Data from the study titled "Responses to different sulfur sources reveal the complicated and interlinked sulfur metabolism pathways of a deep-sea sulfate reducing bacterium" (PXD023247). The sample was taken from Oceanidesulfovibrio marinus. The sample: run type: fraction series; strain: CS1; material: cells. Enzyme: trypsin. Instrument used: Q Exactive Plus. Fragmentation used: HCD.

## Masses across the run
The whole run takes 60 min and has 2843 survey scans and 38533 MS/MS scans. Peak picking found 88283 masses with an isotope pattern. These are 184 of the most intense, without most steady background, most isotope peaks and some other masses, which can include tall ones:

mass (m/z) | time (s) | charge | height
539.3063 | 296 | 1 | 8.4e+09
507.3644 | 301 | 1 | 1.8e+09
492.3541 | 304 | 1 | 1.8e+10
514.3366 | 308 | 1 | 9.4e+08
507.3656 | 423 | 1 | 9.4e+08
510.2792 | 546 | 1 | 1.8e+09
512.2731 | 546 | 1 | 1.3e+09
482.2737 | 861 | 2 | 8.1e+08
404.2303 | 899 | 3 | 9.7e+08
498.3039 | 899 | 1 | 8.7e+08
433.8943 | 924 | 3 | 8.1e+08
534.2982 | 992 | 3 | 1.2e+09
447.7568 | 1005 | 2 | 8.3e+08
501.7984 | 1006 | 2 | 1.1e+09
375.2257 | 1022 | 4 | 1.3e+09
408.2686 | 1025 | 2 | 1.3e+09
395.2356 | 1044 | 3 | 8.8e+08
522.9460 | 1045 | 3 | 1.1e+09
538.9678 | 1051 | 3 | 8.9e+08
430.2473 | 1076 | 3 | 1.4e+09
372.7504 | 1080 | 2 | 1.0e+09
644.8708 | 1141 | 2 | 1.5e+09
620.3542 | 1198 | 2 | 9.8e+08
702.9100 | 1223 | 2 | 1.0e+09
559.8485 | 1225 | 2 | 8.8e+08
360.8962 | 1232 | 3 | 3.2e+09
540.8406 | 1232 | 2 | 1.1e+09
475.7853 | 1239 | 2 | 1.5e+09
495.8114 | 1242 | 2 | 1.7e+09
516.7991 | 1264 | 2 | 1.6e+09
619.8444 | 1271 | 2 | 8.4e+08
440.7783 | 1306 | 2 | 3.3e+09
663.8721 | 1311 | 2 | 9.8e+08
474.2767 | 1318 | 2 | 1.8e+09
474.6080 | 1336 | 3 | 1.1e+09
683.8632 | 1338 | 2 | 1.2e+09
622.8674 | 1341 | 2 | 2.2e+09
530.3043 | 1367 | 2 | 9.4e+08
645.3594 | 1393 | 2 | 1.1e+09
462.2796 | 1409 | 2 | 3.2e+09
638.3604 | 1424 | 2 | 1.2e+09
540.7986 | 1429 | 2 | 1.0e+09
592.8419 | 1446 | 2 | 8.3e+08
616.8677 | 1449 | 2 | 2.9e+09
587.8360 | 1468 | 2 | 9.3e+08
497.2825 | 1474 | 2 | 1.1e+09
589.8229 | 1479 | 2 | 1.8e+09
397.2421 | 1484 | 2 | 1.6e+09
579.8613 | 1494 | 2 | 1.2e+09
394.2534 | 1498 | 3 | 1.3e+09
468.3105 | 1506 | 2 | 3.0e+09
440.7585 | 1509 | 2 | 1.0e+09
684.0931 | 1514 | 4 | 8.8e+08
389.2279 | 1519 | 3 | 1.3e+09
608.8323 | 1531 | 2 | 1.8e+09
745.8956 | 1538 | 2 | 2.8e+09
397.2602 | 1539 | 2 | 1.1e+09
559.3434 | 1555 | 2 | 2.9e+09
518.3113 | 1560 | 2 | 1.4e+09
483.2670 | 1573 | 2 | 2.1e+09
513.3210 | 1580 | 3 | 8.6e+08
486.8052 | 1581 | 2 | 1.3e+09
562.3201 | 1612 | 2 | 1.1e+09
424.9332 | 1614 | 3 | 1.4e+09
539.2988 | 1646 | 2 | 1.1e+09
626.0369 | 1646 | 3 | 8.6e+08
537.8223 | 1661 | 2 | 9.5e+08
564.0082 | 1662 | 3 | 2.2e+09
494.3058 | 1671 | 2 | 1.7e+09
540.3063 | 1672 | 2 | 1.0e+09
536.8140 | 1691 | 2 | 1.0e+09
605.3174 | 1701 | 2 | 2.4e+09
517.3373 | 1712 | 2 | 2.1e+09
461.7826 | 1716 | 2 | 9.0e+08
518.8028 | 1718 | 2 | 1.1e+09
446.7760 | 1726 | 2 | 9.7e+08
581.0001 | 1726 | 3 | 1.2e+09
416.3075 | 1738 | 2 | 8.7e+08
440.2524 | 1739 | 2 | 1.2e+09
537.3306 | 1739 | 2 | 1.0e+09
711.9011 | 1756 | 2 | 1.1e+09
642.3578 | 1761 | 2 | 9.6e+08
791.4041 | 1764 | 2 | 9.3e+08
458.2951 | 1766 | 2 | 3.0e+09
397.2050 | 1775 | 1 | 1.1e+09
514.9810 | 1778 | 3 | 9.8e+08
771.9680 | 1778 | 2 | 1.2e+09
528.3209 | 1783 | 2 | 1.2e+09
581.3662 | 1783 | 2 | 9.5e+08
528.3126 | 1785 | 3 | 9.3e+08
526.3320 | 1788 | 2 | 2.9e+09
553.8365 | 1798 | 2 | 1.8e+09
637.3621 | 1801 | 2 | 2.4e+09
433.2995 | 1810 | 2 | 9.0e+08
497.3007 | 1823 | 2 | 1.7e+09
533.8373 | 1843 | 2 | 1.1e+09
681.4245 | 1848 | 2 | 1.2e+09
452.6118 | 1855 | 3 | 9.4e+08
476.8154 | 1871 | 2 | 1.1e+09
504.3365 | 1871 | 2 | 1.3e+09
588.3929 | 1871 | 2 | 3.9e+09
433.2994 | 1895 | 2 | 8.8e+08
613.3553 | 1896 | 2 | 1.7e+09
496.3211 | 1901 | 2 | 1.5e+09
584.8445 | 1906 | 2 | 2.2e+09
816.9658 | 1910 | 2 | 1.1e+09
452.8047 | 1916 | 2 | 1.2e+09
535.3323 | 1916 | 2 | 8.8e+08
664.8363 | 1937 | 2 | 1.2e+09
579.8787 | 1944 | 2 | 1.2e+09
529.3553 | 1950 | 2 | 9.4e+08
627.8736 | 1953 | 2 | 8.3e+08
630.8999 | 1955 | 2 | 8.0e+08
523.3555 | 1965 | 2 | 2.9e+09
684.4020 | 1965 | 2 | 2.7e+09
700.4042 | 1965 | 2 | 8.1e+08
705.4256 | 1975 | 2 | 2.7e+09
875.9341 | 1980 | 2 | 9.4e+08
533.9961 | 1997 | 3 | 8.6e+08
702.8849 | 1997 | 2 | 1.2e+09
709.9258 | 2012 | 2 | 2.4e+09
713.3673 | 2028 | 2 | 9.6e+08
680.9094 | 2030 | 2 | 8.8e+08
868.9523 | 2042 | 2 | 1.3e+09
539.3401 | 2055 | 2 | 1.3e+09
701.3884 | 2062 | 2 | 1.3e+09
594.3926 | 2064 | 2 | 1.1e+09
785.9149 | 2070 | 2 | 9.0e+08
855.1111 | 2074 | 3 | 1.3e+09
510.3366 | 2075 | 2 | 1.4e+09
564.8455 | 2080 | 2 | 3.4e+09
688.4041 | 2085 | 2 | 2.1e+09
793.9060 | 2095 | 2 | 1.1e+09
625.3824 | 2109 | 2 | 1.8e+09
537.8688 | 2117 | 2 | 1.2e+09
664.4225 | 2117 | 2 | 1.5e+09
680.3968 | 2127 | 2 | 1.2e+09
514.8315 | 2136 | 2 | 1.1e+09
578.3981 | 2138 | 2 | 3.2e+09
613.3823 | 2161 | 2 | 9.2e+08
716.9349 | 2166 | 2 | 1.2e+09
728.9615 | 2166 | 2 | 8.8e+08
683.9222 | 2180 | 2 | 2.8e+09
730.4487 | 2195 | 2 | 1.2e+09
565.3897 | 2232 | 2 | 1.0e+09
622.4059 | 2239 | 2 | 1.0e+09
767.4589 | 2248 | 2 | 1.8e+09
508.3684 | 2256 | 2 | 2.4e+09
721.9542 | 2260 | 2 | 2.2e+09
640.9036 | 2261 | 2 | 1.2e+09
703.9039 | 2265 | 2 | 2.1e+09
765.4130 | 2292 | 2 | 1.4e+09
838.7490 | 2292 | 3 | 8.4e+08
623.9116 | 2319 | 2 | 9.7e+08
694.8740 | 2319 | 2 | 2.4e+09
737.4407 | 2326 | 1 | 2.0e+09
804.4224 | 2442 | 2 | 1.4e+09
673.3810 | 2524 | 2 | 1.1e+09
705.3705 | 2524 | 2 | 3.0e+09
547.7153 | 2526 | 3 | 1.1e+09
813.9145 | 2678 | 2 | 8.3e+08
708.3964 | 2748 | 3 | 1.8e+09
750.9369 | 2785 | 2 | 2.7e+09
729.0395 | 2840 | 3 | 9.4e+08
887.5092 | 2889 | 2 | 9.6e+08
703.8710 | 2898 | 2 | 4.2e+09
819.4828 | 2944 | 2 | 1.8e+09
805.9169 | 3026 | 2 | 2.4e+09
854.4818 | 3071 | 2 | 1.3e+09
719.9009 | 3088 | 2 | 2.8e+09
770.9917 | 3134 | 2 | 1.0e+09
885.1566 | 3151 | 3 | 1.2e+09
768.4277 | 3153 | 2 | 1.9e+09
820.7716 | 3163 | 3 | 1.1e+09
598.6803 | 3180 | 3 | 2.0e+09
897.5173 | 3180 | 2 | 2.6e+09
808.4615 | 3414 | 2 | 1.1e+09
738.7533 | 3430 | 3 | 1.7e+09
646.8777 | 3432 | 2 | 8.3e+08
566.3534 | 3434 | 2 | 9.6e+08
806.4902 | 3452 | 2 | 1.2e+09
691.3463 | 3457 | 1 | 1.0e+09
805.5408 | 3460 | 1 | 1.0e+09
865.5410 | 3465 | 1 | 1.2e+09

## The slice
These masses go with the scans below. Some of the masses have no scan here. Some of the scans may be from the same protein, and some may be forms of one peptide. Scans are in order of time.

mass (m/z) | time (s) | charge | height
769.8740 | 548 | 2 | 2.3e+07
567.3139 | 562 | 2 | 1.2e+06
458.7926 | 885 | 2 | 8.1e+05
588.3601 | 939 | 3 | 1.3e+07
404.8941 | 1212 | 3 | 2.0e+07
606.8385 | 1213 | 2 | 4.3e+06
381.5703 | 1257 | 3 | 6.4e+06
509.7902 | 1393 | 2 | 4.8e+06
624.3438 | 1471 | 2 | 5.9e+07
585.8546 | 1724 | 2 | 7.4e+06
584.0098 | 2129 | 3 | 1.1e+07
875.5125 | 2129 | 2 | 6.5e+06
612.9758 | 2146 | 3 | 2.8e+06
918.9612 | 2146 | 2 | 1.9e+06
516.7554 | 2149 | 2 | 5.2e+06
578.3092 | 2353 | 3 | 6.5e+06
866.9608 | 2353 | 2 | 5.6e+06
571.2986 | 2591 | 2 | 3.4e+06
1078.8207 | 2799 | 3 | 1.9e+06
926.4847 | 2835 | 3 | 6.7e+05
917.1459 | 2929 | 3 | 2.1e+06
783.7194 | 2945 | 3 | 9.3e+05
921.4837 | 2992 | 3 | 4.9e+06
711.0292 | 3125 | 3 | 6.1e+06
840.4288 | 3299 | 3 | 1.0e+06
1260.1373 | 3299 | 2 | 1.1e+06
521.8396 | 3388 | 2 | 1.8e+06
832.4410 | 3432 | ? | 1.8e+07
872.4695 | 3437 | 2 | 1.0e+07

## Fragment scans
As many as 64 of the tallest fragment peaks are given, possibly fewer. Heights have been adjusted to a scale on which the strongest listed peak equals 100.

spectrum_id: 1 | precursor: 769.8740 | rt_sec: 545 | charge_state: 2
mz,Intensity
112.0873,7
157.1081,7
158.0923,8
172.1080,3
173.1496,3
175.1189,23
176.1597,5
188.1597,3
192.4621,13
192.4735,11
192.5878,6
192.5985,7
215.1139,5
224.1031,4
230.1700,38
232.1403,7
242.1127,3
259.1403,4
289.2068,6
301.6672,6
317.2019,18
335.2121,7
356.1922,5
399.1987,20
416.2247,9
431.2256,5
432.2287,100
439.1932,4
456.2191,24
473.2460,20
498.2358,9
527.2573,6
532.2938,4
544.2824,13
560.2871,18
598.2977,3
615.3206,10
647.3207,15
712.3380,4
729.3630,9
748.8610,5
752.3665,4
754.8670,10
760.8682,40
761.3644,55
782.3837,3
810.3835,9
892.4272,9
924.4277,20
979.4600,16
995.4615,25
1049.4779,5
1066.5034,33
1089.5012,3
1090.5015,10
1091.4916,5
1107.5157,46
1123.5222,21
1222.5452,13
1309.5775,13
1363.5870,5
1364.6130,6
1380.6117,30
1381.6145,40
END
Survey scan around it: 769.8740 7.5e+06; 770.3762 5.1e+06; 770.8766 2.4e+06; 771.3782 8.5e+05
Likeliest peptide: [TMT6plex]-SDQSYNAAGPSGR
Confidence in the match: secure, 99%
Other candidates: none
Source protein: Replicative DNA helicase (dnaB, A0A6M4XFF4)
Ion assignments:
432.23  b2
761.36  precursor-NH3 2+
1107.52  y11
760.87  precursor-H2O 2+
230.17  tag ion
1066.50  b8
995.46  b7
456.22  y5-NH3
175.12  y1
1123.52  b9
399.20  y4-NH3
473.25  y5
924.43  b6
560.29  b3
317.20  b1
979.46  y10
647.32  b4
544.28  y6
1222.55  y12
615.32  y7
729.36  y8
892.43  y9
416.22  y4
810.38  b5
158.09  y1-NH3
232.14  y2
157.11  y1-H2O
112.09  imm. R-NH3
527.26  y6-NH3
289.21  a1
1049.48  b8-NH3
215.11  y2-NH3
712.34  y8-NH3
224.10  GPS-H2O internal
532.29  a3
242.11  GPS internal
598.30  y7-NH3
1089.50  y11-H2O
782.38  a5

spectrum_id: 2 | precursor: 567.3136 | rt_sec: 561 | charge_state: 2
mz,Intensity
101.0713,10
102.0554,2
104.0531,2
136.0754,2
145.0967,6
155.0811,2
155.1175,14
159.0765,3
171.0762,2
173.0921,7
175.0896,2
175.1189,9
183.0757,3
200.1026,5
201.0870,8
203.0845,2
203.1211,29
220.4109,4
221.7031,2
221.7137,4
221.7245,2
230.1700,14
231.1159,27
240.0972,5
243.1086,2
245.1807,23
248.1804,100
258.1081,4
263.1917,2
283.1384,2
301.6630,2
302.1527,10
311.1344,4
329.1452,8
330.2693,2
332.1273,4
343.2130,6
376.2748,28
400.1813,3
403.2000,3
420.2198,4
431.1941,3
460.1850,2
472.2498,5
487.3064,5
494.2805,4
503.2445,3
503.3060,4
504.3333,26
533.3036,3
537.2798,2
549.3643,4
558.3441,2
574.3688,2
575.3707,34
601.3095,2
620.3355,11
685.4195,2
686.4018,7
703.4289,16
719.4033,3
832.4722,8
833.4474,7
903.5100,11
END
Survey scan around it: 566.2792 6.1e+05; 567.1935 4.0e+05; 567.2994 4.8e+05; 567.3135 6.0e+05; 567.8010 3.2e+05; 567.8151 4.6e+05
Likeliest peptide: VMAEQAQK[TMT6plex]
Confidence in the match: secure, 99%
Other candidates: none
Source protein: Acetylornithine aminotransferase (argD, A0A6P1ZEB4)
Ion assignments:
575.37  y3
203.12  a2
376.27  y1
231.12  b2
504.33  y2
703.43  y4
230.17  tag ion
903.51  y6
302.15  b3
101.07  imm. Q
832.47  y5
329.15  AEQ internal
686.40  y4-NH3
487.31  y2-NH3
311.13  AEQ-H2O internal
332.13  MAE internal
431.19  b4
403.20  a4
400.18  AEQA internal
104.05  imm. M
102.06  imm. E
558.34  y3-NH3
685.42  y4-H2O
460.19  MAEQ internal

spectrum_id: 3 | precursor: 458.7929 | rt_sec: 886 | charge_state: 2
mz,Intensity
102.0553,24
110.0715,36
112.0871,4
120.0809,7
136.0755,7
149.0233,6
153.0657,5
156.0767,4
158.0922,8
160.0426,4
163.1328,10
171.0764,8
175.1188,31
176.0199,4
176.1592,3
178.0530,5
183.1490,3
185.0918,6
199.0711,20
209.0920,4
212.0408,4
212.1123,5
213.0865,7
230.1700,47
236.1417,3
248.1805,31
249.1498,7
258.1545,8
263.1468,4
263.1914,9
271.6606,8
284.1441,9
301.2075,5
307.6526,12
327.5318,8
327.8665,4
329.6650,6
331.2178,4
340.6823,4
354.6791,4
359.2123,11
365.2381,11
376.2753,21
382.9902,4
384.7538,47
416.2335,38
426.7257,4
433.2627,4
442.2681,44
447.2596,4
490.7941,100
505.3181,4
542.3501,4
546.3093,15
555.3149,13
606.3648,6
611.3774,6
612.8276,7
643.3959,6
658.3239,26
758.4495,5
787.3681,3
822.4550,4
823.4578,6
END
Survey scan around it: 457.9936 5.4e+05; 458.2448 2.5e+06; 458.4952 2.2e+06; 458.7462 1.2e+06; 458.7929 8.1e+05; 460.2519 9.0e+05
Likeliest peptide: no confident match

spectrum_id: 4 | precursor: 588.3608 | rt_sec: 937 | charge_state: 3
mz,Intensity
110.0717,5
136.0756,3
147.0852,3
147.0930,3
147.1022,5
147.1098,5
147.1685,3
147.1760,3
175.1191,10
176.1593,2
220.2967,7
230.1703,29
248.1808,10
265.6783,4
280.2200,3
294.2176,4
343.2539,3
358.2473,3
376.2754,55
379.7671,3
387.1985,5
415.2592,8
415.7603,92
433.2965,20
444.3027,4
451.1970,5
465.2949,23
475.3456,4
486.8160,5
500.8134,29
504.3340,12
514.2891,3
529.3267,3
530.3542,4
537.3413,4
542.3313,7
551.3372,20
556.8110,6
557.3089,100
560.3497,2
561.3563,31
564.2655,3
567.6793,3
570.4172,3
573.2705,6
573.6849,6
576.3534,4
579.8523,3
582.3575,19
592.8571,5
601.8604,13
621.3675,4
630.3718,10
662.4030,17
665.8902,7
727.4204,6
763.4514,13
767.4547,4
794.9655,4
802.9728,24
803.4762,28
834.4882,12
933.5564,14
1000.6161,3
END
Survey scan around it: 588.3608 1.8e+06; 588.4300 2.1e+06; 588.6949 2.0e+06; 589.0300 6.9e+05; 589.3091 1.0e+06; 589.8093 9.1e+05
Likeliest peptide: [TMT6plex]-K[TMT6plex]QDVATTGAGK[TMT6plex]
Confidence in the match: secure, 99%
Other candidates: none
Source protein: HlyD family efflux transporter periplasmic adaptor subunit (DQK91_13225, A0A6P1ZES9)
Ion assignments:
415.76  b3 2+
376.28  y1
561.36  y4
500.81  b5 2+
230.17  tag ion
465.29  b4 2+
433.30  y2
551.34  b6 2+
582.36  precursor-H2O 3+
662.40  y5
933.56  y8
763.45  y6
601.86  b7 2+
504.33  y3
834.49  y7
630.37  b8 2+
542.33  b6-H2O 2+
665.89  b9 2+
592.86  b7-H2O 2+
294.22  b1 2+
621.37  b8-H2O 2+
358.25  b2 2+
1000.62  b5

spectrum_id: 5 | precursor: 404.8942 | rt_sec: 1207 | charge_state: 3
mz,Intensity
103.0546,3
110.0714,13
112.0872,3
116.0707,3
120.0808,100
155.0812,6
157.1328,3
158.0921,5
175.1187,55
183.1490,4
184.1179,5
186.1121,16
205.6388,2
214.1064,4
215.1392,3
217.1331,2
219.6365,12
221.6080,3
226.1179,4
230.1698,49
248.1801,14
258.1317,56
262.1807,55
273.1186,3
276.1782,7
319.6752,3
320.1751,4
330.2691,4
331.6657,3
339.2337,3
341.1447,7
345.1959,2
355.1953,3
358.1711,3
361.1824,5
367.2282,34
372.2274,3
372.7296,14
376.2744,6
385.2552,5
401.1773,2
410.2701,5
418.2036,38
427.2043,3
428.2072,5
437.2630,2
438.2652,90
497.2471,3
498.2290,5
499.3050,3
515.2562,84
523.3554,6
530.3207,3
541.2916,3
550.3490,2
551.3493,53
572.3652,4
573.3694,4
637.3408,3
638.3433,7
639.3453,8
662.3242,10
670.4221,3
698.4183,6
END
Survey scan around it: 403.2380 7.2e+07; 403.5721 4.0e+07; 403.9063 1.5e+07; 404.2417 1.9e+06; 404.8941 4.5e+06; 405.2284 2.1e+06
Likeliest peptide: [TMT6plex]-HAIFPGADR
Confidence in the match: secure, 99%
Other candidates: none
Source protein: Biotin synthase (bioB, A0ABX6NMF4)
Ion assignments:
120.08  imm. F
438.27  b2
515.26  y5
258.13  y5 2+
175.12  y1
551.35  b3
230.17  tag ion
418.20  y4
367.23  b1
110.07  imm. H
219.64  b2 2+
662.32  y6
341.14  PGAD internal
276.18  b3 2+
155.08  PG internal
698.42  b4
523.36  a3
158.09  y1-NH3
361.18  y3
498.23  y5-NH3
410.27  a2
184.12  b1 2+
226.12  PGA internal
273.12  y2-NH3
331.67  y6 2+
339.23  a1
112.09  imm. R-NH3
670.42  a4
497.25  y5-H2O
401.18  y4-NH3

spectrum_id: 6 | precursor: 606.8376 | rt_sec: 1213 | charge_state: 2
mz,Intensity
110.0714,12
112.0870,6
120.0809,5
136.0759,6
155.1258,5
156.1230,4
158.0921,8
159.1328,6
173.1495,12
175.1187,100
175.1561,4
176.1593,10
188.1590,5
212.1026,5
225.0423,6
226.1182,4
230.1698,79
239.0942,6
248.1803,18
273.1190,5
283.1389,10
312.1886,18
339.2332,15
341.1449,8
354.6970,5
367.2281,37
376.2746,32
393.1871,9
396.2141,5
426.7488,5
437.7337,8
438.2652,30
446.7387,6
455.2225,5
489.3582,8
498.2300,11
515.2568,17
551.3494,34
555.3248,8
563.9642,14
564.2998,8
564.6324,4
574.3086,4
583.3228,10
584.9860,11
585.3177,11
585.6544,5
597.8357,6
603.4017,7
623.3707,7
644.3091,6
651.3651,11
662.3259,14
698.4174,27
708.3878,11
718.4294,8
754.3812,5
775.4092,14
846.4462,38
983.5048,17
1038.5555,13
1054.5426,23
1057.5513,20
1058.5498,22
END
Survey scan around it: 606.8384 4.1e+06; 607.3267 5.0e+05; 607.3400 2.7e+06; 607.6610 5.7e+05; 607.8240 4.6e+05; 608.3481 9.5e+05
Same neutral mass as scan 5, in a different charge state and at about the same time. The peaks in common include that scan's b1, b2, b3, b4, y1, y5 and y6.
Likeliest peptide: [TMT6plex]-HAIFPGADR
Confidence in the match: secure, 99%
Other candidates: none
Source protein: Biotin synthase (bioB, A0ABX6NMF4)
Ion assignments:
175.12  y1
230.17  tag ion
846.45  y8
367.23  b1
551.35  b3
438.27  b2
698.42  b4
515.26  y5
339.23  a1
775.41  y7
662.33  y6
1038.56  b8
110.07  imm. H
498.23  y5-NH3
158.09  y1-NH3
341.14  PGAD internal
112.09  imm. R-NH3
644.31  y6-H2O
597.84  precursor-H2O 2+
120.08  imm. F
273.12  y2-NH3
426.75  b6 2+
226.12  PGA internal

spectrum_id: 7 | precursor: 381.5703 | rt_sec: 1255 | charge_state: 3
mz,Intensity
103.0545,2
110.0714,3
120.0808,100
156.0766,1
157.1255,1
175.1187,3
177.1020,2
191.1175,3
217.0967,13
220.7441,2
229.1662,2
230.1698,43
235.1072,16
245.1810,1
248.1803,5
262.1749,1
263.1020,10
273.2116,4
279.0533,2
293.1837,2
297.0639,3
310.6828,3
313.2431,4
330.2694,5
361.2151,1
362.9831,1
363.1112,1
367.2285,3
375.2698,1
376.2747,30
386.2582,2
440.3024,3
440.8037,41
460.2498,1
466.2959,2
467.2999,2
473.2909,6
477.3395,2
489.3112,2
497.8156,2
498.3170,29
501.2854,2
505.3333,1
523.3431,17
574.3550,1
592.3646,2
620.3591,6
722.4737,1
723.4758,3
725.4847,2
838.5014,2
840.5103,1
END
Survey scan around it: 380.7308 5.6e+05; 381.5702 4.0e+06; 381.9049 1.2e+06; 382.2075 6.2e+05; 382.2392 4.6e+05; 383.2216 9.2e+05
Likeliest peptide: not identified

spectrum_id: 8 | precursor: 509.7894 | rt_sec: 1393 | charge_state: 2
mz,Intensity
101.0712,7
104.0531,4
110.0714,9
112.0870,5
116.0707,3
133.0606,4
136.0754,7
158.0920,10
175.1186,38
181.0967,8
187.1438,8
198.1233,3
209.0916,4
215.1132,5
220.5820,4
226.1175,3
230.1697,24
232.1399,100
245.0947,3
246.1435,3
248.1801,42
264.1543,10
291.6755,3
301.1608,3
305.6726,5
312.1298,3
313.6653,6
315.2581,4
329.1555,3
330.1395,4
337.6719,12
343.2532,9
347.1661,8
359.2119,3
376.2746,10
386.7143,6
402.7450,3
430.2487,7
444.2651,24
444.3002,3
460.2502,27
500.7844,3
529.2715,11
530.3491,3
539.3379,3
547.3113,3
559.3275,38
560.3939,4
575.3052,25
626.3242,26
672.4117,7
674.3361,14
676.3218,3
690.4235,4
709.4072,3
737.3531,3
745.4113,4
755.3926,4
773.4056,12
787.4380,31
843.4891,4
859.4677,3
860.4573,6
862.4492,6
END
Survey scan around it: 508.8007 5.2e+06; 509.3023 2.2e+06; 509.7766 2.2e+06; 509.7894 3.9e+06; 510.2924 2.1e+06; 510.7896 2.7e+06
Likeliest peptide: [TMT6plex]-LTDLDGR
Confidence in the match: favoured, 80%
Other candidates: [TMT6plex]-ITDLDGR - outside chance, 15%
Source protein: Acetylornithine aminotransferase (argD, A0A6P1ZEB4)
Ion assignments for the first candidate:
232.14  y2
559.33  b3
175.12  y1
787.44  b5
460.25  y4
230.17  tag ion
158.09  y1-NH3
343.25  b1
347.17  y3
672.41  b4
112.09  imm. R-NH3
215.11  y2-NH3
315.26  a1
330.14  y3-NH3
500.78  precursor-H2O 2+
444.30  b2
676.32  y6
329.16  y3-H2O
Probably co-isolated: [TMT6plex]-VDMPTQPPQER (3+, m/z 509.60): b2 444.27, y4 529.27, b3 575.31, y5 626.32, b5 773.41

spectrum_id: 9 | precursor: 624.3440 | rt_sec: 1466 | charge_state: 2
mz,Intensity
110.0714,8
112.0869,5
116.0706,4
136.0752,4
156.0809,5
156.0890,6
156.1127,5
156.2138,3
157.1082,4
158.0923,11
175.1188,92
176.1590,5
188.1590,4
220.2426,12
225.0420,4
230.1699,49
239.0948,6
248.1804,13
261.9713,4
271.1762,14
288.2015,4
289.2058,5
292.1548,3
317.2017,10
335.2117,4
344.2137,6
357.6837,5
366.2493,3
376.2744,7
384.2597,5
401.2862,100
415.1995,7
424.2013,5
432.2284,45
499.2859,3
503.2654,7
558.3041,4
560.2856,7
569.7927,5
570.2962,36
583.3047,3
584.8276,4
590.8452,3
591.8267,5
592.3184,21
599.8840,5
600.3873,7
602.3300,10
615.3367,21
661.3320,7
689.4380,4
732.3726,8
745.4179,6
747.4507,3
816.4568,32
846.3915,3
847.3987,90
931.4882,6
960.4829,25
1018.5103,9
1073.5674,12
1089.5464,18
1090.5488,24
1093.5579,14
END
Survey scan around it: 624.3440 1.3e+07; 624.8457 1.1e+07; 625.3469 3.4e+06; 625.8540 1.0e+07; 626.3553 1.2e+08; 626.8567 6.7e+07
Likeliest peptide: [TMT6plex]-SDAGTADLLR
Confidence in the match: secure, 99%
Other candidates: none
Source protein: Replicative DNA helicase (dnaB, A0A6M4XFF4)
Ion assignments:
401.29  y3
175.12  y1
847.40  b7
230.17  tag ion
432.23  b2
816.46  y8
960.48  b8
615.34  precursor-H2O 2+
271.18  y2-NH3
1073.57  b9
158.09  y1-NH3
317.20  b1
732.37  b6
503.27  b3
661.33  b5
560.29  b4
931.49  y9
745.42  y7
289.21  a1
112.09  imm. R-NH3
384.26  y3-NH3
288.20  y2
157.11  y1-H2O
499.29  y4-NH3

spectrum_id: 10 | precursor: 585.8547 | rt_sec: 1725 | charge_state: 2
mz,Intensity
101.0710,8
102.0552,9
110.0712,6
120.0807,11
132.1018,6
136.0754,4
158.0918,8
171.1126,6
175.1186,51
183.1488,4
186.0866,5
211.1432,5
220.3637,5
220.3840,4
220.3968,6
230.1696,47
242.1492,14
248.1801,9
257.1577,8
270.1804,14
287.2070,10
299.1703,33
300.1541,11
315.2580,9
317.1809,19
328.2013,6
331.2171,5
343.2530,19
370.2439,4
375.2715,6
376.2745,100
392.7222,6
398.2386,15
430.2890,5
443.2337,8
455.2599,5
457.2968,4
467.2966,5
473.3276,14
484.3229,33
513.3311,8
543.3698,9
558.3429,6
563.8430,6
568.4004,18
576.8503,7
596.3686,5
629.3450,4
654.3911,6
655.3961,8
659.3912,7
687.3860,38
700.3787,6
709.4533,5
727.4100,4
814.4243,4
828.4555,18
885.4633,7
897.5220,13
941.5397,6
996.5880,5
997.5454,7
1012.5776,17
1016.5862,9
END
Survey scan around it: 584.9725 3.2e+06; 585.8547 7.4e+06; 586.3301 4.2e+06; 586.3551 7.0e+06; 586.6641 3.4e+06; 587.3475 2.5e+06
Likeliest peptide: [TMT6plex]-LTGGEPLVR
Confidence in the match: secure, 99%
Other candidates: none
Source protein: GTP 3',8-cyclase (moaA, A0A6P1ZJE9)
Ion assignments:
175.12  y1
230.17  tag ion
687.39  b5
484.32  y4
343.25  b1
828.46  y8
473.33  a3
897.52  b7
102.06  imm. E
315.26  a1
158.09  y1-NH3
257.16  y2-NH3
659.39  a5
576.85  precursor-H2O 2+
558.34  b4
996.59  b8
467.30  y4-NH3
370.24  y3-NH3
727.41  y7
Probably co-isolated: [TMT6plex]-VADGGANAVLM[Oxidation]HK[TMT6plex] (3+, m/z 586.33): y1 376.27, y2 513.33, b5 629.35, b6 700.38, b7 814.42, b8 885.46

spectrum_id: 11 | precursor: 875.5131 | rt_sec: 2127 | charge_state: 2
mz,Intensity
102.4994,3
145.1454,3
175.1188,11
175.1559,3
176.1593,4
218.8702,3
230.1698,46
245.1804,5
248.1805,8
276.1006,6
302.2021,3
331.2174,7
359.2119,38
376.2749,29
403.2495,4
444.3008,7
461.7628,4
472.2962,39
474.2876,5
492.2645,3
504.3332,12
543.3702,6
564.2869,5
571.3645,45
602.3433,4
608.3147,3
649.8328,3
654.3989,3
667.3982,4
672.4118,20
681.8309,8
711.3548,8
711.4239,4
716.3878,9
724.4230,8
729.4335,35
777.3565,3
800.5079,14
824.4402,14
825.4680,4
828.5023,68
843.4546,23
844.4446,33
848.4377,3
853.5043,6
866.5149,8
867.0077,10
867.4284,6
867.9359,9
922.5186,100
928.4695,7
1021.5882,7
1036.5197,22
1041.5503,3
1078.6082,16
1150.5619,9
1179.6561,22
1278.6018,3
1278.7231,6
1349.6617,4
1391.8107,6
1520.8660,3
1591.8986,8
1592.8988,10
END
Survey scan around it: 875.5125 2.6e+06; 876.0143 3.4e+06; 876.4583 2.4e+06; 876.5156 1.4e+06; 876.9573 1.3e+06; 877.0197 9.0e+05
Likeliest peptide: [TMT6plex]-ELVTGVPTGYQK[TMT6plex]
Confidence in the match: secure, 99%
Other candidates: none
Source protein: Replicative DNA helicase (dnaB, A0A6M4XFF4)
Ion assignments:
922.52  y6
828.50  b6
230.17  tag ion
571.36  b3
472.30  b2
359.21  b1
729.43  b5
376.27  y1
1179.66  y9
672.41  b4
1078.61  y8
800.51  a6
504.33  y2
724.42  y4
1021.59  y7
444.30  a2
331.22  a1
1278.72  y10
1391.81  y11
543.37  a3
461.76  y6 2+
667.40  y3
711.42  b5-H2O
825.47  y5
654.40  b4-H2O

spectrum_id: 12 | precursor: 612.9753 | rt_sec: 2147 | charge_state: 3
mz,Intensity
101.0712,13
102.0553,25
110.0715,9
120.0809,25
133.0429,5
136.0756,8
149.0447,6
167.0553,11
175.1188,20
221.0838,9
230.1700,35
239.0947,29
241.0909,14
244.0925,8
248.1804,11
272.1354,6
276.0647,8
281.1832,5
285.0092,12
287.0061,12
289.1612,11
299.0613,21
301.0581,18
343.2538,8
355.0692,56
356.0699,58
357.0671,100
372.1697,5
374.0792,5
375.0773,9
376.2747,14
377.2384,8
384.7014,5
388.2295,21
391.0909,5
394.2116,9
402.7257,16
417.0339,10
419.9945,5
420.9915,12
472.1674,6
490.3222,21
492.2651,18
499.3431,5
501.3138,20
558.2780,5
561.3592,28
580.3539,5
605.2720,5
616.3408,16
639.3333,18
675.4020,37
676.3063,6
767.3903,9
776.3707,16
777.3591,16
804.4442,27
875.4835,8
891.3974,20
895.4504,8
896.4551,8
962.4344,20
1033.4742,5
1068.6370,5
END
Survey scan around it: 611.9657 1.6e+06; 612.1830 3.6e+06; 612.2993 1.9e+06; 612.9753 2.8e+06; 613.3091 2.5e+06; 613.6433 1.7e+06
Likeliest peptide: [TMT6plex]-FLANEAADC[Carbamidomethyl]DIVNR
Confidence in the match: secure, 99%
Other candidates: none
Source protein: DUF2156 domain-containing protein (DQK91_00565, A0A6P1ZKI3)
Ion assignments:
675.40  b4
230.17  tag ion
561.36  b3
804.44  b5
120.08  imm. F
102.06  imm. E
490.32  b2
388.23  y3
175.12  y1
501.31  y4
891.40  y7
962.43  y8
616.34  y5
776.37  y6
289.16  y2
875.48  b6
377.24  b1
272.14  y2-NH3
391.09  DC[Carbamidomethyl]D internal
133.04  imm. C(cam)
1033.47  y9

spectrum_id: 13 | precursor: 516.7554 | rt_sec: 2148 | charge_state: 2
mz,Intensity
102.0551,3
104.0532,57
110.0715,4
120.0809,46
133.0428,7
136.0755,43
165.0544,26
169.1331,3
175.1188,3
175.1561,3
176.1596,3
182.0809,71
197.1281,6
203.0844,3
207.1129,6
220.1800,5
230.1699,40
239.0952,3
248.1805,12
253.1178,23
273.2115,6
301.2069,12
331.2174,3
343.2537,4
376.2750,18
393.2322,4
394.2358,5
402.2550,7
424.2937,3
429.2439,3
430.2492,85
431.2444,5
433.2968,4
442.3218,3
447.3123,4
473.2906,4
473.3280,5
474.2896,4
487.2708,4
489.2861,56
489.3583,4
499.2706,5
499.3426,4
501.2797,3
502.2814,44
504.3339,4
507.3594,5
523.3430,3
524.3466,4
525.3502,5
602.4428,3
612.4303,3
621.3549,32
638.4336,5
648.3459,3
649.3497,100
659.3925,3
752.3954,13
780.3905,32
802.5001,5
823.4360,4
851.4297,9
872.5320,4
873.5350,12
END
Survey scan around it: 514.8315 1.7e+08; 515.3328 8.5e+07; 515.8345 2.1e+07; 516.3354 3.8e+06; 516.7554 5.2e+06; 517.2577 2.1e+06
Likeliest peptide: [TMT6plex]-TGNFMAY
Confidence in the match: probable, 90%
Other candidates: none
Source protein: Acetylornithine aminotransferase (argD, A0A6P1ZEB4)
Ion assignments:
649.35  b4
182.08  y1
104.05  imm. M
120.08  imm. F
502.28  b3
136.08  imm. Y
230.17  tag ion
621.35  a4
780.39  b5
253.12  y2
752.40  a5
851.43  b6
474.29  a3
823.44  a6
203.08  MA internal
331.22  b1

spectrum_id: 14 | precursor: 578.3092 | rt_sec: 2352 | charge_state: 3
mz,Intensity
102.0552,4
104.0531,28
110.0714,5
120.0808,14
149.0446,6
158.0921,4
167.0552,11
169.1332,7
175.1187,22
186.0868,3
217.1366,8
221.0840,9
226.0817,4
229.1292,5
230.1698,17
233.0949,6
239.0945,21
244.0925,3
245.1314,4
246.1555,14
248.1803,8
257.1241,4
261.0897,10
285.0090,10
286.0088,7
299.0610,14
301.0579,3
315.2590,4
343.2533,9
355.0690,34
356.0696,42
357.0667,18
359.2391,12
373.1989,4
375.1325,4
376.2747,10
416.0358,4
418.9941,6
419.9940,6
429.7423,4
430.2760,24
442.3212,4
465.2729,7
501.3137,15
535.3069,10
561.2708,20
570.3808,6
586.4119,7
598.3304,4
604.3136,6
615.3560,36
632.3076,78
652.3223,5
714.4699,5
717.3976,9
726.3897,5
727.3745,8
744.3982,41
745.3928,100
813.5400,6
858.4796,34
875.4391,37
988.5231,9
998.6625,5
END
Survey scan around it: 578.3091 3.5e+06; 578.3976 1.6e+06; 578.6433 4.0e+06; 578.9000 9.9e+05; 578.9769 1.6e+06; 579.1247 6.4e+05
Likeliest peptide: [TMT6plex]-DSEALLMENAAIAR
Confidence in the match: secure, 99%
Other candidates: none
Source protein: DUF2156 domain-containing protein (DQK91_00565, A0A6P1ZKI3)
Ion assignments:
745.39  b5
632.31  b4
744.40  y7
875.44  y8
615.36  y6
858.48  b6
104.05  imm. M
430.28  y4
175.12  y1
561.27  b3
230.17  tag ion
501.31  y5
246.16  y2
359.24  y3
261.09  ME internal
717.40  a5
988.52  y9
217.14  LM-CO internal
727.37  b5-H2O
604.31  a4
233.09  ME-CO internal
229.13  y2-NH3
726.39  y7-H2O
158.09  y1-NH3
257.12  NAA internal
102.06  imm. E
598.33  y6-NH3
245.13  LM internal
375.13  MEN internal
226.08  EN-H2O internal
186.09  NA internal
244.09  EN internal
Probably co-isolated: [TMT6plex]-IVGAPLK[TMT6plex] (2+, m/z 578.40): y1 376.27, b2 442.32, b4 570.38, y3 586.41, y5 714.47, y6 813.54

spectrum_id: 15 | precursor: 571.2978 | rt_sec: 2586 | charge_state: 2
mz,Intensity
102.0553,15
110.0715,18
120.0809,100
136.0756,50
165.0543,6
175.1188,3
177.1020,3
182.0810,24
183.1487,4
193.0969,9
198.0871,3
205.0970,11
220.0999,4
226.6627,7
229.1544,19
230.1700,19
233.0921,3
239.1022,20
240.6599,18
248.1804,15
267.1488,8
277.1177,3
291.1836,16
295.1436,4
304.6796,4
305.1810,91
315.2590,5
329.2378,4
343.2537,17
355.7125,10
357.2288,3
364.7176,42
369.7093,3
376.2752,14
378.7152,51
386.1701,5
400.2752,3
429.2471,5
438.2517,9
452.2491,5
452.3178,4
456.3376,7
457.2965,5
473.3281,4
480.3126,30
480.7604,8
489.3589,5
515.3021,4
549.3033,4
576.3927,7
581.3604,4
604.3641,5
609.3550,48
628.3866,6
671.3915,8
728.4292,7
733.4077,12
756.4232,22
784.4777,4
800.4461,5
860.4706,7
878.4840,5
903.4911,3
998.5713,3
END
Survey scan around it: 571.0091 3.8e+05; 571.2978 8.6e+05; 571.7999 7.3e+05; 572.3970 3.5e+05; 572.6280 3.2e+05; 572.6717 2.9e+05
Likeliest peptide: [TMT6plex]-LHEFFGY
Confidence in the match: secure, 98%
Other candidates: none
Source protein: Biotin synthase (bioB, A0ABX6NMF4)
Ion assignments:
120.08  imm. F
378.72  b4 2+
136.08  imm. Y
609.36  b3
480.31  b2
182.08  y1
756.42  b4
239.10  y2
230.17  tag ion
110.07  imm. H
343.25  b1
102.06  imm. E
205.10  FG internal
480.76  b6 2+
267.15  FF-CO internal
728.43  a4
452.25  b5 2+
315.26  a1
386.17  y3
581.36  a3
295.14  FF internal
452.32  a2
177.10  FG-CO internal
369.71  b4-H2O 2+
903.49  b5
277.12  EF internal

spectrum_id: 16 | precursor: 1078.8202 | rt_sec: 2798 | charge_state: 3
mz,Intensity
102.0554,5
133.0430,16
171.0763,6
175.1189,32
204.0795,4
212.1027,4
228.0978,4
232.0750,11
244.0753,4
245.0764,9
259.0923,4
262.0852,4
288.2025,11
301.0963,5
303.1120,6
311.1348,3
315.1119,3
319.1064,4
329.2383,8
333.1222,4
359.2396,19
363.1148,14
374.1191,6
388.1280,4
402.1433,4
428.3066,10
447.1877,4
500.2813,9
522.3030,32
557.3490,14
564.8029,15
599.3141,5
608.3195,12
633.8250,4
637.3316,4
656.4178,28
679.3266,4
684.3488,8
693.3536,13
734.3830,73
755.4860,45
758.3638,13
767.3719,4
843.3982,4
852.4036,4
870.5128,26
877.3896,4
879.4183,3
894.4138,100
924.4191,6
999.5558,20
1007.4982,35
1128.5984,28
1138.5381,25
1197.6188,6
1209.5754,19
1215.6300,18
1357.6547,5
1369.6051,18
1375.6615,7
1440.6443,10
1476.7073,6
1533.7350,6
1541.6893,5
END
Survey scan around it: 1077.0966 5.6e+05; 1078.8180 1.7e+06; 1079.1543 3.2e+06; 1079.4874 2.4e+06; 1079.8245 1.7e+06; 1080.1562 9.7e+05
Likeliest peptide: [TMT6plex]-VVEVVDEESC[Carbamidomethyl]TGC[Carbamidomethyl]TAC[Carbamidomethyl]AMIC[Carbamidomethyl]PDYAIR
Confidence in the match: secure, 99%
Other candidates: none
Source protein: (Fe-S)-binding protein (DQK91_04180, A0A6P1ZJV7)
Ion assignments:
894.41  y7
734.38  y6
755.49  b5
1007.50  y8
522.30  y4
175.12  y1
656.42  b4
1128.60  b8
870.51  b6
1138.54  y9
999.56  b7
1209.58  y10
359.24  y3
1369.61  y11
1215.63  b9
133.04  imm. C(cam)
557.35  b3
363.11  C[Carbamidomethyl]AM internal
288.20  y2
232.08  AC[Carbamidomethyl] internal
1440.64  y12
428.31  b2
245.08  DE internal
329.24  b1
1375.66  b10
1533.74  b12
1476.71  b11
374.12  DEE internal
303.11  AC[Carbamidomethyl]A internal
1197.62  b9-H2O
1541.69  y13
1357.65  b10-H2O
102.06  imm. E
301.10  C[Carbamidomethyl]TG-H2O internal
333.12  C[Carbamidomethyl]TA internal
877.39  y7-NH3
259.09  EE internal
319.11  C[Carbamidomethyl]TG internal
262.09  C[Carbamidomethyl]T internal
637.33  y5
204.08  AC[Carbamidomethyl]-CO internal
244.08  C[Carbamidomethyl]T-H2O internal
447.19  PDYA internal
315.11  C[Carbamidomethyl]TA-H2O internal

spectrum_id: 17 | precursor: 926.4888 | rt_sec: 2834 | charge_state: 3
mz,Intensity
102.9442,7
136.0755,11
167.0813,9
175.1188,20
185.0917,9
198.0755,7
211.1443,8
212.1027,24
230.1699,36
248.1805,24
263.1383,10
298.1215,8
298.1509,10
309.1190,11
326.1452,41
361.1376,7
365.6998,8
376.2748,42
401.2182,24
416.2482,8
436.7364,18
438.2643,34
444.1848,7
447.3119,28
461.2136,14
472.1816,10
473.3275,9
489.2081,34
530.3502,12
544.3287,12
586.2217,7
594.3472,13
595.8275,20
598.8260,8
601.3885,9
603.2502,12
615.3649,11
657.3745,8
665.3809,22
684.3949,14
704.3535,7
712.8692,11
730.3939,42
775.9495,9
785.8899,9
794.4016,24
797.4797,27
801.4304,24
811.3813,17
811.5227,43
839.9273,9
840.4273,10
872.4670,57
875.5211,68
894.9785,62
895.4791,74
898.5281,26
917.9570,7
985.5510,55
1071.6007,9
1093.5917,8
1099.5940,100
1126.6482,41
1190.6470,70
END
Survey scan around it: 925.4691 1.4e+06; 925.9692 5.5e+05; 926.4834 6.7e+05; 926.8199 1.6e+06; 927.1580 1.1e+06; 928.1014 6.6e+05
Likeliest peptide: [TMT6plex]-GSGIADAALNPNNYPSMPLAM[Oxidation]AK[TMT6plex]
Confidence in the match: secure, 99%
Other candidates: none
Source protein: L-lactate permease (DQK91_10485, A0A6P1ZGV4)
Ion assignments:
1099.59  b10
1190.65  y9
875.52  y6
872.47  b8
985.55  b9
811.52  y6-CH4SO
376.27  y1
730.39  b6
326.15  NPN internal
1126.65  y9-CH4SO
230.17  tag ion
489.21  PNNY internal
438.26  y6 2+
447.31  y2
212.10  NP internal
801.43  b7
665.38  y4
595.83  y9 2+
594.35  y3
544.33  b4
530.35  y3-CH4SO
136.08  imm. Y
615.36  b5
840.43  y13 2+ isotope
167.08  PS-H2O internal
1071.60  a10
185.09  PS internal
839.93  y13 2+
601.39  y4-CH4SO
211.14  PL internal
1093.59  y8

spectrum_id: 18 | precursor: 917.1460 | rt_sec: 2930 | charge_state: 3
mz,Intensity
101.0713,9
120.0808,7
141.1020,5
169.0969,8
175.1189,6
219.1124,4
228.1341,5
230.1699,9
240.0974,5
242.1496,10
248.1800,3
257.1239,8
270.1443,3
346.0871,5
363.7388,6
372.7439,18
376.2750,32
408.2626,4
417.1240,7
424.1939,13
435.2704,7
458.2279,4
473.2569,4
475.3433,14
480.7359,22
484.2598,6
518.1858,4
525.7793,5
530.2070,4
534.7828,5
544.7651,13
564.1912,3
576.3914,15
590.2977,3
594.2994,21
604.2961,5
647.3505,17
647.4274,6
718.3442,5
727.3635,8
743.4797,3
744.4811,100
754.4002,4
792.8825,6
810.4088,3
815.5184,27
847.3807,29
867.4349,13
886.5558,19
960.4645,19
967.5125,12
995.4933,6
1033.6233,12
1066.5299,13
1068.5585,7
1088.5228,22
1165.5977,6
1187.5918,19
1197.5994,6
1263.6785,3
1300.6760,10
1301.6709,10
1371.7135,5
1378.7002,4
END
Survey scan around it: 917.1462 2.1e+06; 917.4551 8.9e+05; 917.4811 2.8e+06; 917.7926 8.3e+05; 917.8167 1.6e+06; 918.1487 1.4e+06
Likeliest peptide: [TMT6plex]-QDMNEIQVLADN[Deamidated]DFAAPATVK[TMT6plex]
Confidence in the match: probable, 85%
Other candidates: none
Source protein: HlyD family efflux transporter periplasmic adaptor subunit (DQK91_13225, A0A6P1ZES9)
Ion assignments:
744.48  y5
376.28  y1
847.38  b5
815.52  y6
1088.52  b7
960.46  b6
1187.59  b8
886.56  y7
372.74  y5 2+
576.39  y3
475.34  y2
1033.62  y8
1301.67  b9 isotope
1300.68  b9
242.15  IQ internal
230.17  tag ion
101.07  imm. Q
169.10  AP internal
417.12  ADN[Deamidated]D internal
120.08  imm. F
435.27  y7-NH3 2+
363.74  y5-H2O 2+
647.43  y4
346.09  DN[Deamidated]D internal
1371.71  b10
141.10  AP-CO internal
228.13  QV internal
604.30  b3
718.34  b4
219.11  FA internal
473.26  b2
1378.70  y11
408.26  y6 2+
270.14  PAT internal
1263.68  y10

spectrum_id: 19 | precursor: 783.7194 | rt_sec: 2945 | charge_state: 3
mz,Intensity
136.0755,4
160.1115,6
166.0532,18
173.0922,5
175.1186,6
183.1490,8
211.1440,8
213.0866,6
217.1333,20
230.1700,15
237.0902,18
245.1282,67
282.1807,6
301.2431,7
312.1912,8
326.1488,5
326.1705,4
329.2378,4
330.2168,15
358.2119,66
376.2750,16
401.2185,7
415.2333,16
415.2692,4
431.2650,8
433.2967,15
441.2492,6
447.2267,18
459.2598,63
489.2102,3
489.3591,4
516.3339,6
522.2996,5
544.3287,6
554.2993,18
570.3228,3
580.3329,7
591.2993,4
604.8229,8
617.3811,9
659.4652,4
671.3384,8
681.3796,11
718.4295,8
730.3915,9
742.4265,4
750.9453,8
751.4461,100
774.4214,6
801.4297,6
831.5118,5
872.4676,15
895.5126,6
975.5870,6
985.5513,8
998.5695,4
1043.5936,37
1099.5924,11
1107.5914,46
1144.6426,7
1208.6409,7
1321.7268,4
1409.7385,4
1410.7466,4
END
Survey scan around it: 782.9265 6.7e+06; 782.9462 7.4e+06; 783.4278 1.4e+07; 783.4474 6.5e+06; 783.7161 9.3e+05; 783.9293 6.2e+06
Compared with scan 17, the neutral mass is about 428.31 Da lighter. The peaks in common include that scan's b4, b6, b7, b8, b9 and b10.
Likeliest peptide: [TMT6plex]-GSGIADAALNPNNYPSMPLAM[Oxidation]
Confidence in the match: probable, 90%
Other candidates: none
Source protein: L-lactate permease (DQK91_10485, A0A6P1ZGV4)
Ion assignments:
447.23  y4
166.05  y1
237.09  y2
872.47  b8
230.17  tag ion
1099.59  b10
730.39  b6
985.55  b9
516.33  a4
801.43  b7
544.33  b4
173.09  y2-CH4SO
136.08  imm. Y

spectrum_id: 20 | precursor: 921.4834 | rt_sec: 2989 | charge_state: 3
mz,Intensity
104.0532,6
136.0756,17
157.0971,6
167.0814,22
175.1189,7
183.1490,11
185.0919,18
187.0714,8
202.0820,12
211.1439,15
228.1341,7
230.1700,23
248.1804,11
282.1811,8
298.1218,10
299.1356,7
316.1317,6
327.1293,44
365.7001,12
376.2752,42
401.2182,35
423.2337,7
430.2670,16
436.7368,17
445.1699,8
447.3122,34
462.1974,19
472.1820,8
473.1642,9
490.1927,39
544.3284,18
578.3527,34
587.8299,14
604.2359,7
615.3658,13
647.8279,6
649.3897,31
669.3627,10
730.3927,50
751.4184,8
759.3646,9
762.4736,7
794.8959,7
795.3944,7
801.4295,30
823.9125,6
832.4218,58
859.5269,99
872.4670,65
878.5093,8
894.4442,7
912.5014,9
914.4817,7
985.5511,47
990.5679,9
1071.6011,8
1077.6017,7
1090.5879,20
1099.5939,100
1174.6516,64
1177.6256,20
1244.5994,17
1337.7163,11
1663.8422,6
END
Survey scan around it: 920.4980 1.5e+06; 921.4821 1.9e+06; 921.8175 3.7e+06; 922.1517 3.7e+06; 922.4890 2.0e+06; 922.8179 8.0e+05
Against scan 17, the neutral mass is about 15.02 Da lighter. Recurring here: scan 17's b5, b6, b7, b8, b9, b10, y1 and y2. Shifted by that mass, divided by the ion's charge: that scan's y13 2+ to 832.42.
Likeliest peptide: [TMT6plex]-GSGIADAALNPN[Deamidated]NYPSMPLAMAK[TMT6plex]
Confidence in the match: uncertain, 55%
Other candidates: [TMT6plex]-GSGIADAALNPNN[Deamidated]YPSMPLAMAK[TMT6plex] - uncertain, 45%
Source protein: L-lactate permease (DQK91_10485, A0A6P1ZGV4)
Ion assignments for the first candidate:
1099.59  b10
859.53  y6
872.47  b8
1174.65  y9
832.42  y13 2+
730.39  b6
985.55  b9
327.13  NPN[Deamidated] internal
376.28  y1
490.19  PN[Deamidated]NY internal
578.35  y3
447.31  y2
649.39  y4
801.43  b7
230.17  tag ion
167.08  PS-H2O internal
462.20  NYPS internal
185.09  PS internal
544.33  b4
136.08  imm. Y
430.27  y6 2+
211.14  PL internal
587.83  y9 2+
615.37  b5
183.15  PL-CO internal
1337.72  y10
298.12  PSM-H2O internal
669.36  y10 2+
990.57  y7
282.18  PLA internal
187.07  AD internal
1071.60  a10
228.13  LN internal
762.47  y5
1077.60  y8
157.10  PS-CO internal
104.05  imm. M
823.91  y13-NH3 2+
316.13  PSM internal
1663.84  y13

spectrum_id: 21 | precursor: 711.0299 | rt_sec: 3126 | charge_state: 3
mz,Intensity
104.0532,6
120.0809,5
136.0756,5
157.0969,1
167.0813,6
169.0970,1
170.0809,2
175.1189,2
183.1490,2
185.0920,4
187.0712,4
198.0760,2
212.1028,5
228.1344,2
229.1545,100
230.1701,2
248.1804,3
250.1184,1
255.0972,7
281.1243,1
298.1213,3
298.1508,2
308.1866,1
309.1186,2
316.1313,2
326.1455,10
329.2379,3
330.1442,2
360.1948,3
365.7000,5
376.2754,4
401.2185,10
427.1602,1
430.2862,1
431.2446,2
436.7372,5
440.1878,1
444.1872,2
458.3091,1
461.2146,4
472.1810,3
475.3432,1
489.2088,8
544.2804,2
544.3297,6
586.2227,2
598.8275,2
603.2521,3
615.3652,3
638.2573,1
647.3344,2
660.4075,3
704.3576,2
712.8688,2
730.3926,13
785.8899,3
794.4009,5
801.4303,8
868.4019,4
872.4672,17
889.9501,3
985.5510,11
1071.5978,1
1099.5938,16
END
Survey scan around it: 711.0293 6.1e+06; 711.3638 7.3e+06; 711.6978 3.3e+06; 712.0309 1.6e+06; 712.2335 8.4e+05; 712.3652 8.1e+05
Compared with scan 19, the neutral mass is about 218.07 Da lighter. The peaks in common include that scan's b4, b6, b7, b8, b9 and b10. Shifted by that mass: that scan's y4 to 229.15 (y2 here).
Likeliest peptide: [TMT6plex]-GSGIADAALNPNNYPSMPL
Confidence in the match: secure, 99%
Other candidates: none
Source protein: L-lactate permease (DQK91_10485, A0A6P1ZGV4)
Ion assignments:
229.15  y2
872.47  b8
1099.59  b10
730.39  b6
985.55  b9
326.15  NPN internal
489.21  PNNY internal
801.43  b7
544.33  b4
167.08  PS-H2O internal
104.05  imm. M
136.08  imm. Y
212.10  NP internal
185.09  PS internal
187.07  AD internal
298.12  PSM-H2O internal
360.19  y3
615.37  b5
544.28  y5
230.17  tag ion
228.13  LN internal
431.24  b3
316.13  PSM internal
440.19  NPNN internal
1071.60  a10
157.10  PS-CO internal

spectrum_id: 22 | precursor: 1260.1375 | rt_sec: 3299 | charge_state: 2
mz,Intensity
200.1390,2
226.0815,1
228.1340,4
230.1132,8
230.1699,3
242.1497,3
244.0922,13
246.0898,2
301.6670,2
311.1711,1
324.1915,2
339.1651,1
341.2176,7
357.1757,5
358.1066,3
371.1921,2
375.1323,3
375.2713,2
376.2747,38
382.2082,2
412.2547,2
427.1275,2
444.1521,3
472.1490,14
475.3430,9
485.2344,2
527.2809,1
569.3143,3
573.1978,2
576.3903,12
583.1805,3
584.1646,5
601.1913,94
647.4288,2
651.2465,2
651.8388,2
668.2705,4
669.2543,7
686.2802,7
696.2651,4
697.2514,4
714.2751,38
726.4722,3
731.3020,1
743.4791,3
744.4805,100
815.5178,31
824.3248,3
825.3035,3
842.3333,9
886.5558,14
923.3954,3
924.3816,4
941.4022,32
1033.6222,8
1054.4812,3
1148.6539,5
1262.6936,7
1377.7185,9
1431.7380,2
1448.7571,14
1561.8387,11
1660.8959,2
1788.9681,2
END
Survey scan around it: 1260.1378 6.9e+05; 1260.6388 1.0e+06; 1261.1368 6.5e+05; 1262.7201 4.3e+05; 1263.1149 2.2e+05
Relative to scan 18, this peptide measures about 230.16 Da lighter. The peaks in common include scan 18's y1, y2, y3, y4, y5, y6, y7 and y8.
Likeliest peptide: QDMNEIQVLADNDFAAPATVK[TMT6plex]
Confidence in the match: secure, 99%
Other candidates: none
Source protein: HlyD family efflux transporter periplasmic adaptor subunit (DQK91_13225, A0A6P1ZES9)
Ion assignments:
744.48  y5
601.19  b5-NH3
714.28  b6-NH3
376.27  y1
941.40  b8-NH3
815.52  y6
1448.76  y12
472.15  b4-NH3
886.56  y7
244.09  b2
576.39  y3
1561.84  y13
1377.72  y11
475.34  y2
842.33  b7-NH3
1033.62  y8
341.22  IQV internal
1262.69  y10
357.18  NEI internal
1148.65  y9
228.13  QV internal
375.13  b3
242.15  IQ internal
1054.48  b9-NH3
358.11  b3-NH3
230.17  tag ion
726.47  y5-H2O
246.09  MN internal
1660.90  y14
412.25  QVLA internal
647.43  y4
1788.97  y15
200.14  QV-CO internal
485.23  NEIQ internal
371.19  EIQ internal
1431.74  y12-NH3
226.08  b2-H2O
339.17  NEI-H2O internal
731.30  b6
311.17  AAPA internal

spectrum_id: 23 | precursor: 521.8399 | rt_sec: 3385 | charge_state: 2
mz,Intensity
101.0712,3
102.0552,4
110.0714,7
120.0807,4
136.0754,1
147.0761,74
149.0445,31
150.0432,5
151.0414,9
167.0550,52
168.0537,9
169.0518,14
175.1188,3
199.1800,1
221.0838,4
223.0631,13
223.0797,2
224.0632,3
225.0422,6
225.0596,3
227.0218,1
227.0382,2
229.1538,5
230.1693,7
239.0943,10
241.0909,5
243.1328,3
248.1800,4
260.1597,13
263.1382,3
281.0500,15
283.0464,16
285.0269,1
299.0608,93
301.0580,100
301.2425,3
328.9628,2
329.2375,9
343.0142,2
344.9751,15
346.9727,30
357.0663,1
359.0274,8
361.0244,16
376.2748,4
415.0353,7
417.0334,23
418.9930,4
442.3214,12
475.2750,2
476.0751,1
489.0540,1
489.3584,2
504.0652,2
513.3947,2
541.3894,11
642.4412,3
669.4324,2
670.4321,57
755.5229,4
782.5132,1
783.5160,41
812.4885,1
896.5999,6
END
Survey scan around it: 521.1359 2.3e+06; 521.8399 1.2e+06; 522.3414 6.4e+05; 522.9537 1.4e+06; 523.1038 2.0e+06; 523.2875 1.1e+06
Likeliest peptide: [TMT6plex]-VIVELLQ
Confidence in the match: favoured, 75%
Other candidates: [TMT6plex]-VLVELIQ - outside chance, 20%
Source protein: Acetylornithine aminotransferase (argD, A0A6P1ZEB4)
Ion assignments for the first candidate:
147.08  y1
670.43  b4
783.52  b5
260.16  y2
442.32  b2
541.39  b3
329.24  b1
230.17  tag ion
896.60  b6
102.06  imm. E
755.52  a5
243.13  y2-NH3
642.44  a4
301.24  a1
101.07  imm. Q
513.39  a3

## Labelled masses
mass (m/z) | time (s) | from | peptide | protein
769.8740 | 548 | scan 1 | [TMT6plex]-SDQSYNAAGPSGR | dnaB
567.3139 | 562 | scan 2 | VMAEQAQK[TMT6plex] | argD
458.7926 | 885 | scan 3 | unassigned | -
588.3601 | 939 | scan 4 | [TMT6plex]-K[TMT6plex]QDVATTGAGK[TMT6plex] | HlyD family efflux transporter periplasmic adaptor subunit (A0A6P1ZES9)
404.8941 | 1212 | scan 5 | [TMT6plex]-HAIFPGADR | bioB
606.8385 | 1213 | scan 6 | [TMT6plex]-HAIFPGADR | bioB
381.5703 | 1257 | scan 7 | unassigned | -
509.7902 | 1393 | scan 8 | [TMT6plex]-LTDLDGR (I or L uncertain) | argD
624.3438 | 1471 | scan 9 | [TMT6plex]-SDAGTADLLR | dnaB
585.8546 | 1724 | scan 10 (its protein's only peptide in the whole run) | [TMT6plex]-LTGGEPLVR | moaA (rests on one peptide)
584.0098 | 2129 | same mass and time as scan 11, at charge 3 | [TMT6plex]-ELVTGVPTGYQK[TMT6plex] | dnaB
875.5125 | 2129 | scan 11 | [TMT6plex]-ELVTGVPTGYQK[TMT6plex] | dnaB
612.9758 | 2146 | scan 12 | [TMT6plex]-FLANEAADC[Carbamidomethyl]DIVNR | DUF2156 domain-containing protein (A0A6P1ZKI3)
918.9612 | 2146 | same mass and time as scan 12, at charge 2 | [TMT6plex]-FLANEAADC[Carbamidomethyl]DIVNR | DUF2156 domain-containing protein (A0A6P1ZKI3)
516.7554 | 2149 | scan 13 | [TMT6plex]-TGNFMAY | argD
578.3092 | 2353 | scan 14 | [TMT6plex]-DSEALLMENAAIAR | DUF2156 domain-containing protein (A0A6P1ZKI3)
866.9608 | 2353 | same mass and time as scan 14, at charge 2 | [TMT6plex]-DSEALLMENAAIAR | DUF2156 domain-containing protein (A0A6P1ZKI3)
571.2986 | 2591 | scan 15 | [TMT6plex]-LHEFFGY | bioB
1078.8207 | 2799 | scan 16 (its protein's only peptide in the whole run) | [TMT6plex]-VVEVVDEESC[Carbamidomethyl]TGC[Carbamidomethyl]TAC[Carbamidomethyl]AMIC[Carbamidomethyl]PDYAIR | (Fe-S)-binding protein (A0A6P1ZJV7) (rests on one peptide)
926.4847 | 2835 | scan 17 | [TMT6plex]-GSGIADAALNPNNYPSMPLAM[Oxidation]AK[TMT6plex] | L-lactate permease (A0A6P1ZGV4)
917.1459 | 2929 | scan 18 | [TMT6plex]-QDMNEIQVLADN[Deamidated]DFAAPATVK[TMT6plex] | HlyD family efflux transporter periplasmic adaptor subunit (A0A6P1ZES9)
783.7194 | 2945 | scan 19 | [TMT6plex]-GSGIADAALNPNNYPSMPLAM[Oxidation] | L-lactate permease (A0A6P1ZGV4)
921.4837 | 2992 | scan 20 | [TMT6plex]-GSGIADAALNPN[Deamidated]NYPSMPLAMAK[TMT6plex] (site uncertain) | L-lactate permease (A0A6P1ZGV4)
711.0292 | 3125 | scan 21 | [TMT6plex]-GSGIADAALNPNNYPSMPL | L-lactate permease (A0A6P1ZGV4)
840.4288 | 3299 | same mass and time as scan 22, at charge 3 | QDMNEIQVLADNDFAAPATVK[TMT6plex] | HlyD family efflux transporter periplasmic adaptor subunit (A0A6P1ZES9)
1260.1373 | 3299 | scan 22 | QDMNEIQVLADNDFAAPATVK[TMT6plex] | HlyD family efflux transporter periplasmic adaptor subunit (A0A6P1ZES9)
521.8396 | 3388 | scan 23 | [TMT6plex]-VIVELLQ (I or L uncertain) | argD
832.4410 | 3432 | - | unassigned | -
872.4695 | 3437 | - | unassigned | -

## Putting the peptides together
- Scans 1, 9 and 11: 3 peptides of Replicative DNA helicase (dnaB, A0A6M4XFF4). These scans cover residues 2-14, 19-28 and 202-213 of its 477 residues.
- Scans 2, 8, 13 and 23: 4 peptides of Acetylornithine aminotransferase (argD, A0A6P1ZEB4). These scans cover residues 35-41, 65-72, 189-195 and 234-240 of its 398 residues.
- Scans 4, 18 and 22: 2 peptides of HlyD family efflux transporter periplasmic adaptor subunit (DQK91_13225, A0A6P1ZES9). These scans cover residues 111-121 and 180-200 of its 368 residues.
- Scans 5, 6 and 15: 2 peptides of Biotin synthase (bioB, A0ABX6NMF4). These scans cover residues 8-14 and 251-259 of its 305 residues.
- Scans 12 and 14: 2 peptides of DUF2156 domain-containing protein (DQK91_00565, A0A6P1ZKI3). These scans cover residues 188-201 and 259-272 of its 304 residues.
- Scans 17, 19, 20 and 21: 3 peptides of L-lactate permease (DQK91_10485, A0A6P1ZGV4). These scans cover residues 429-451 of its 570 residues.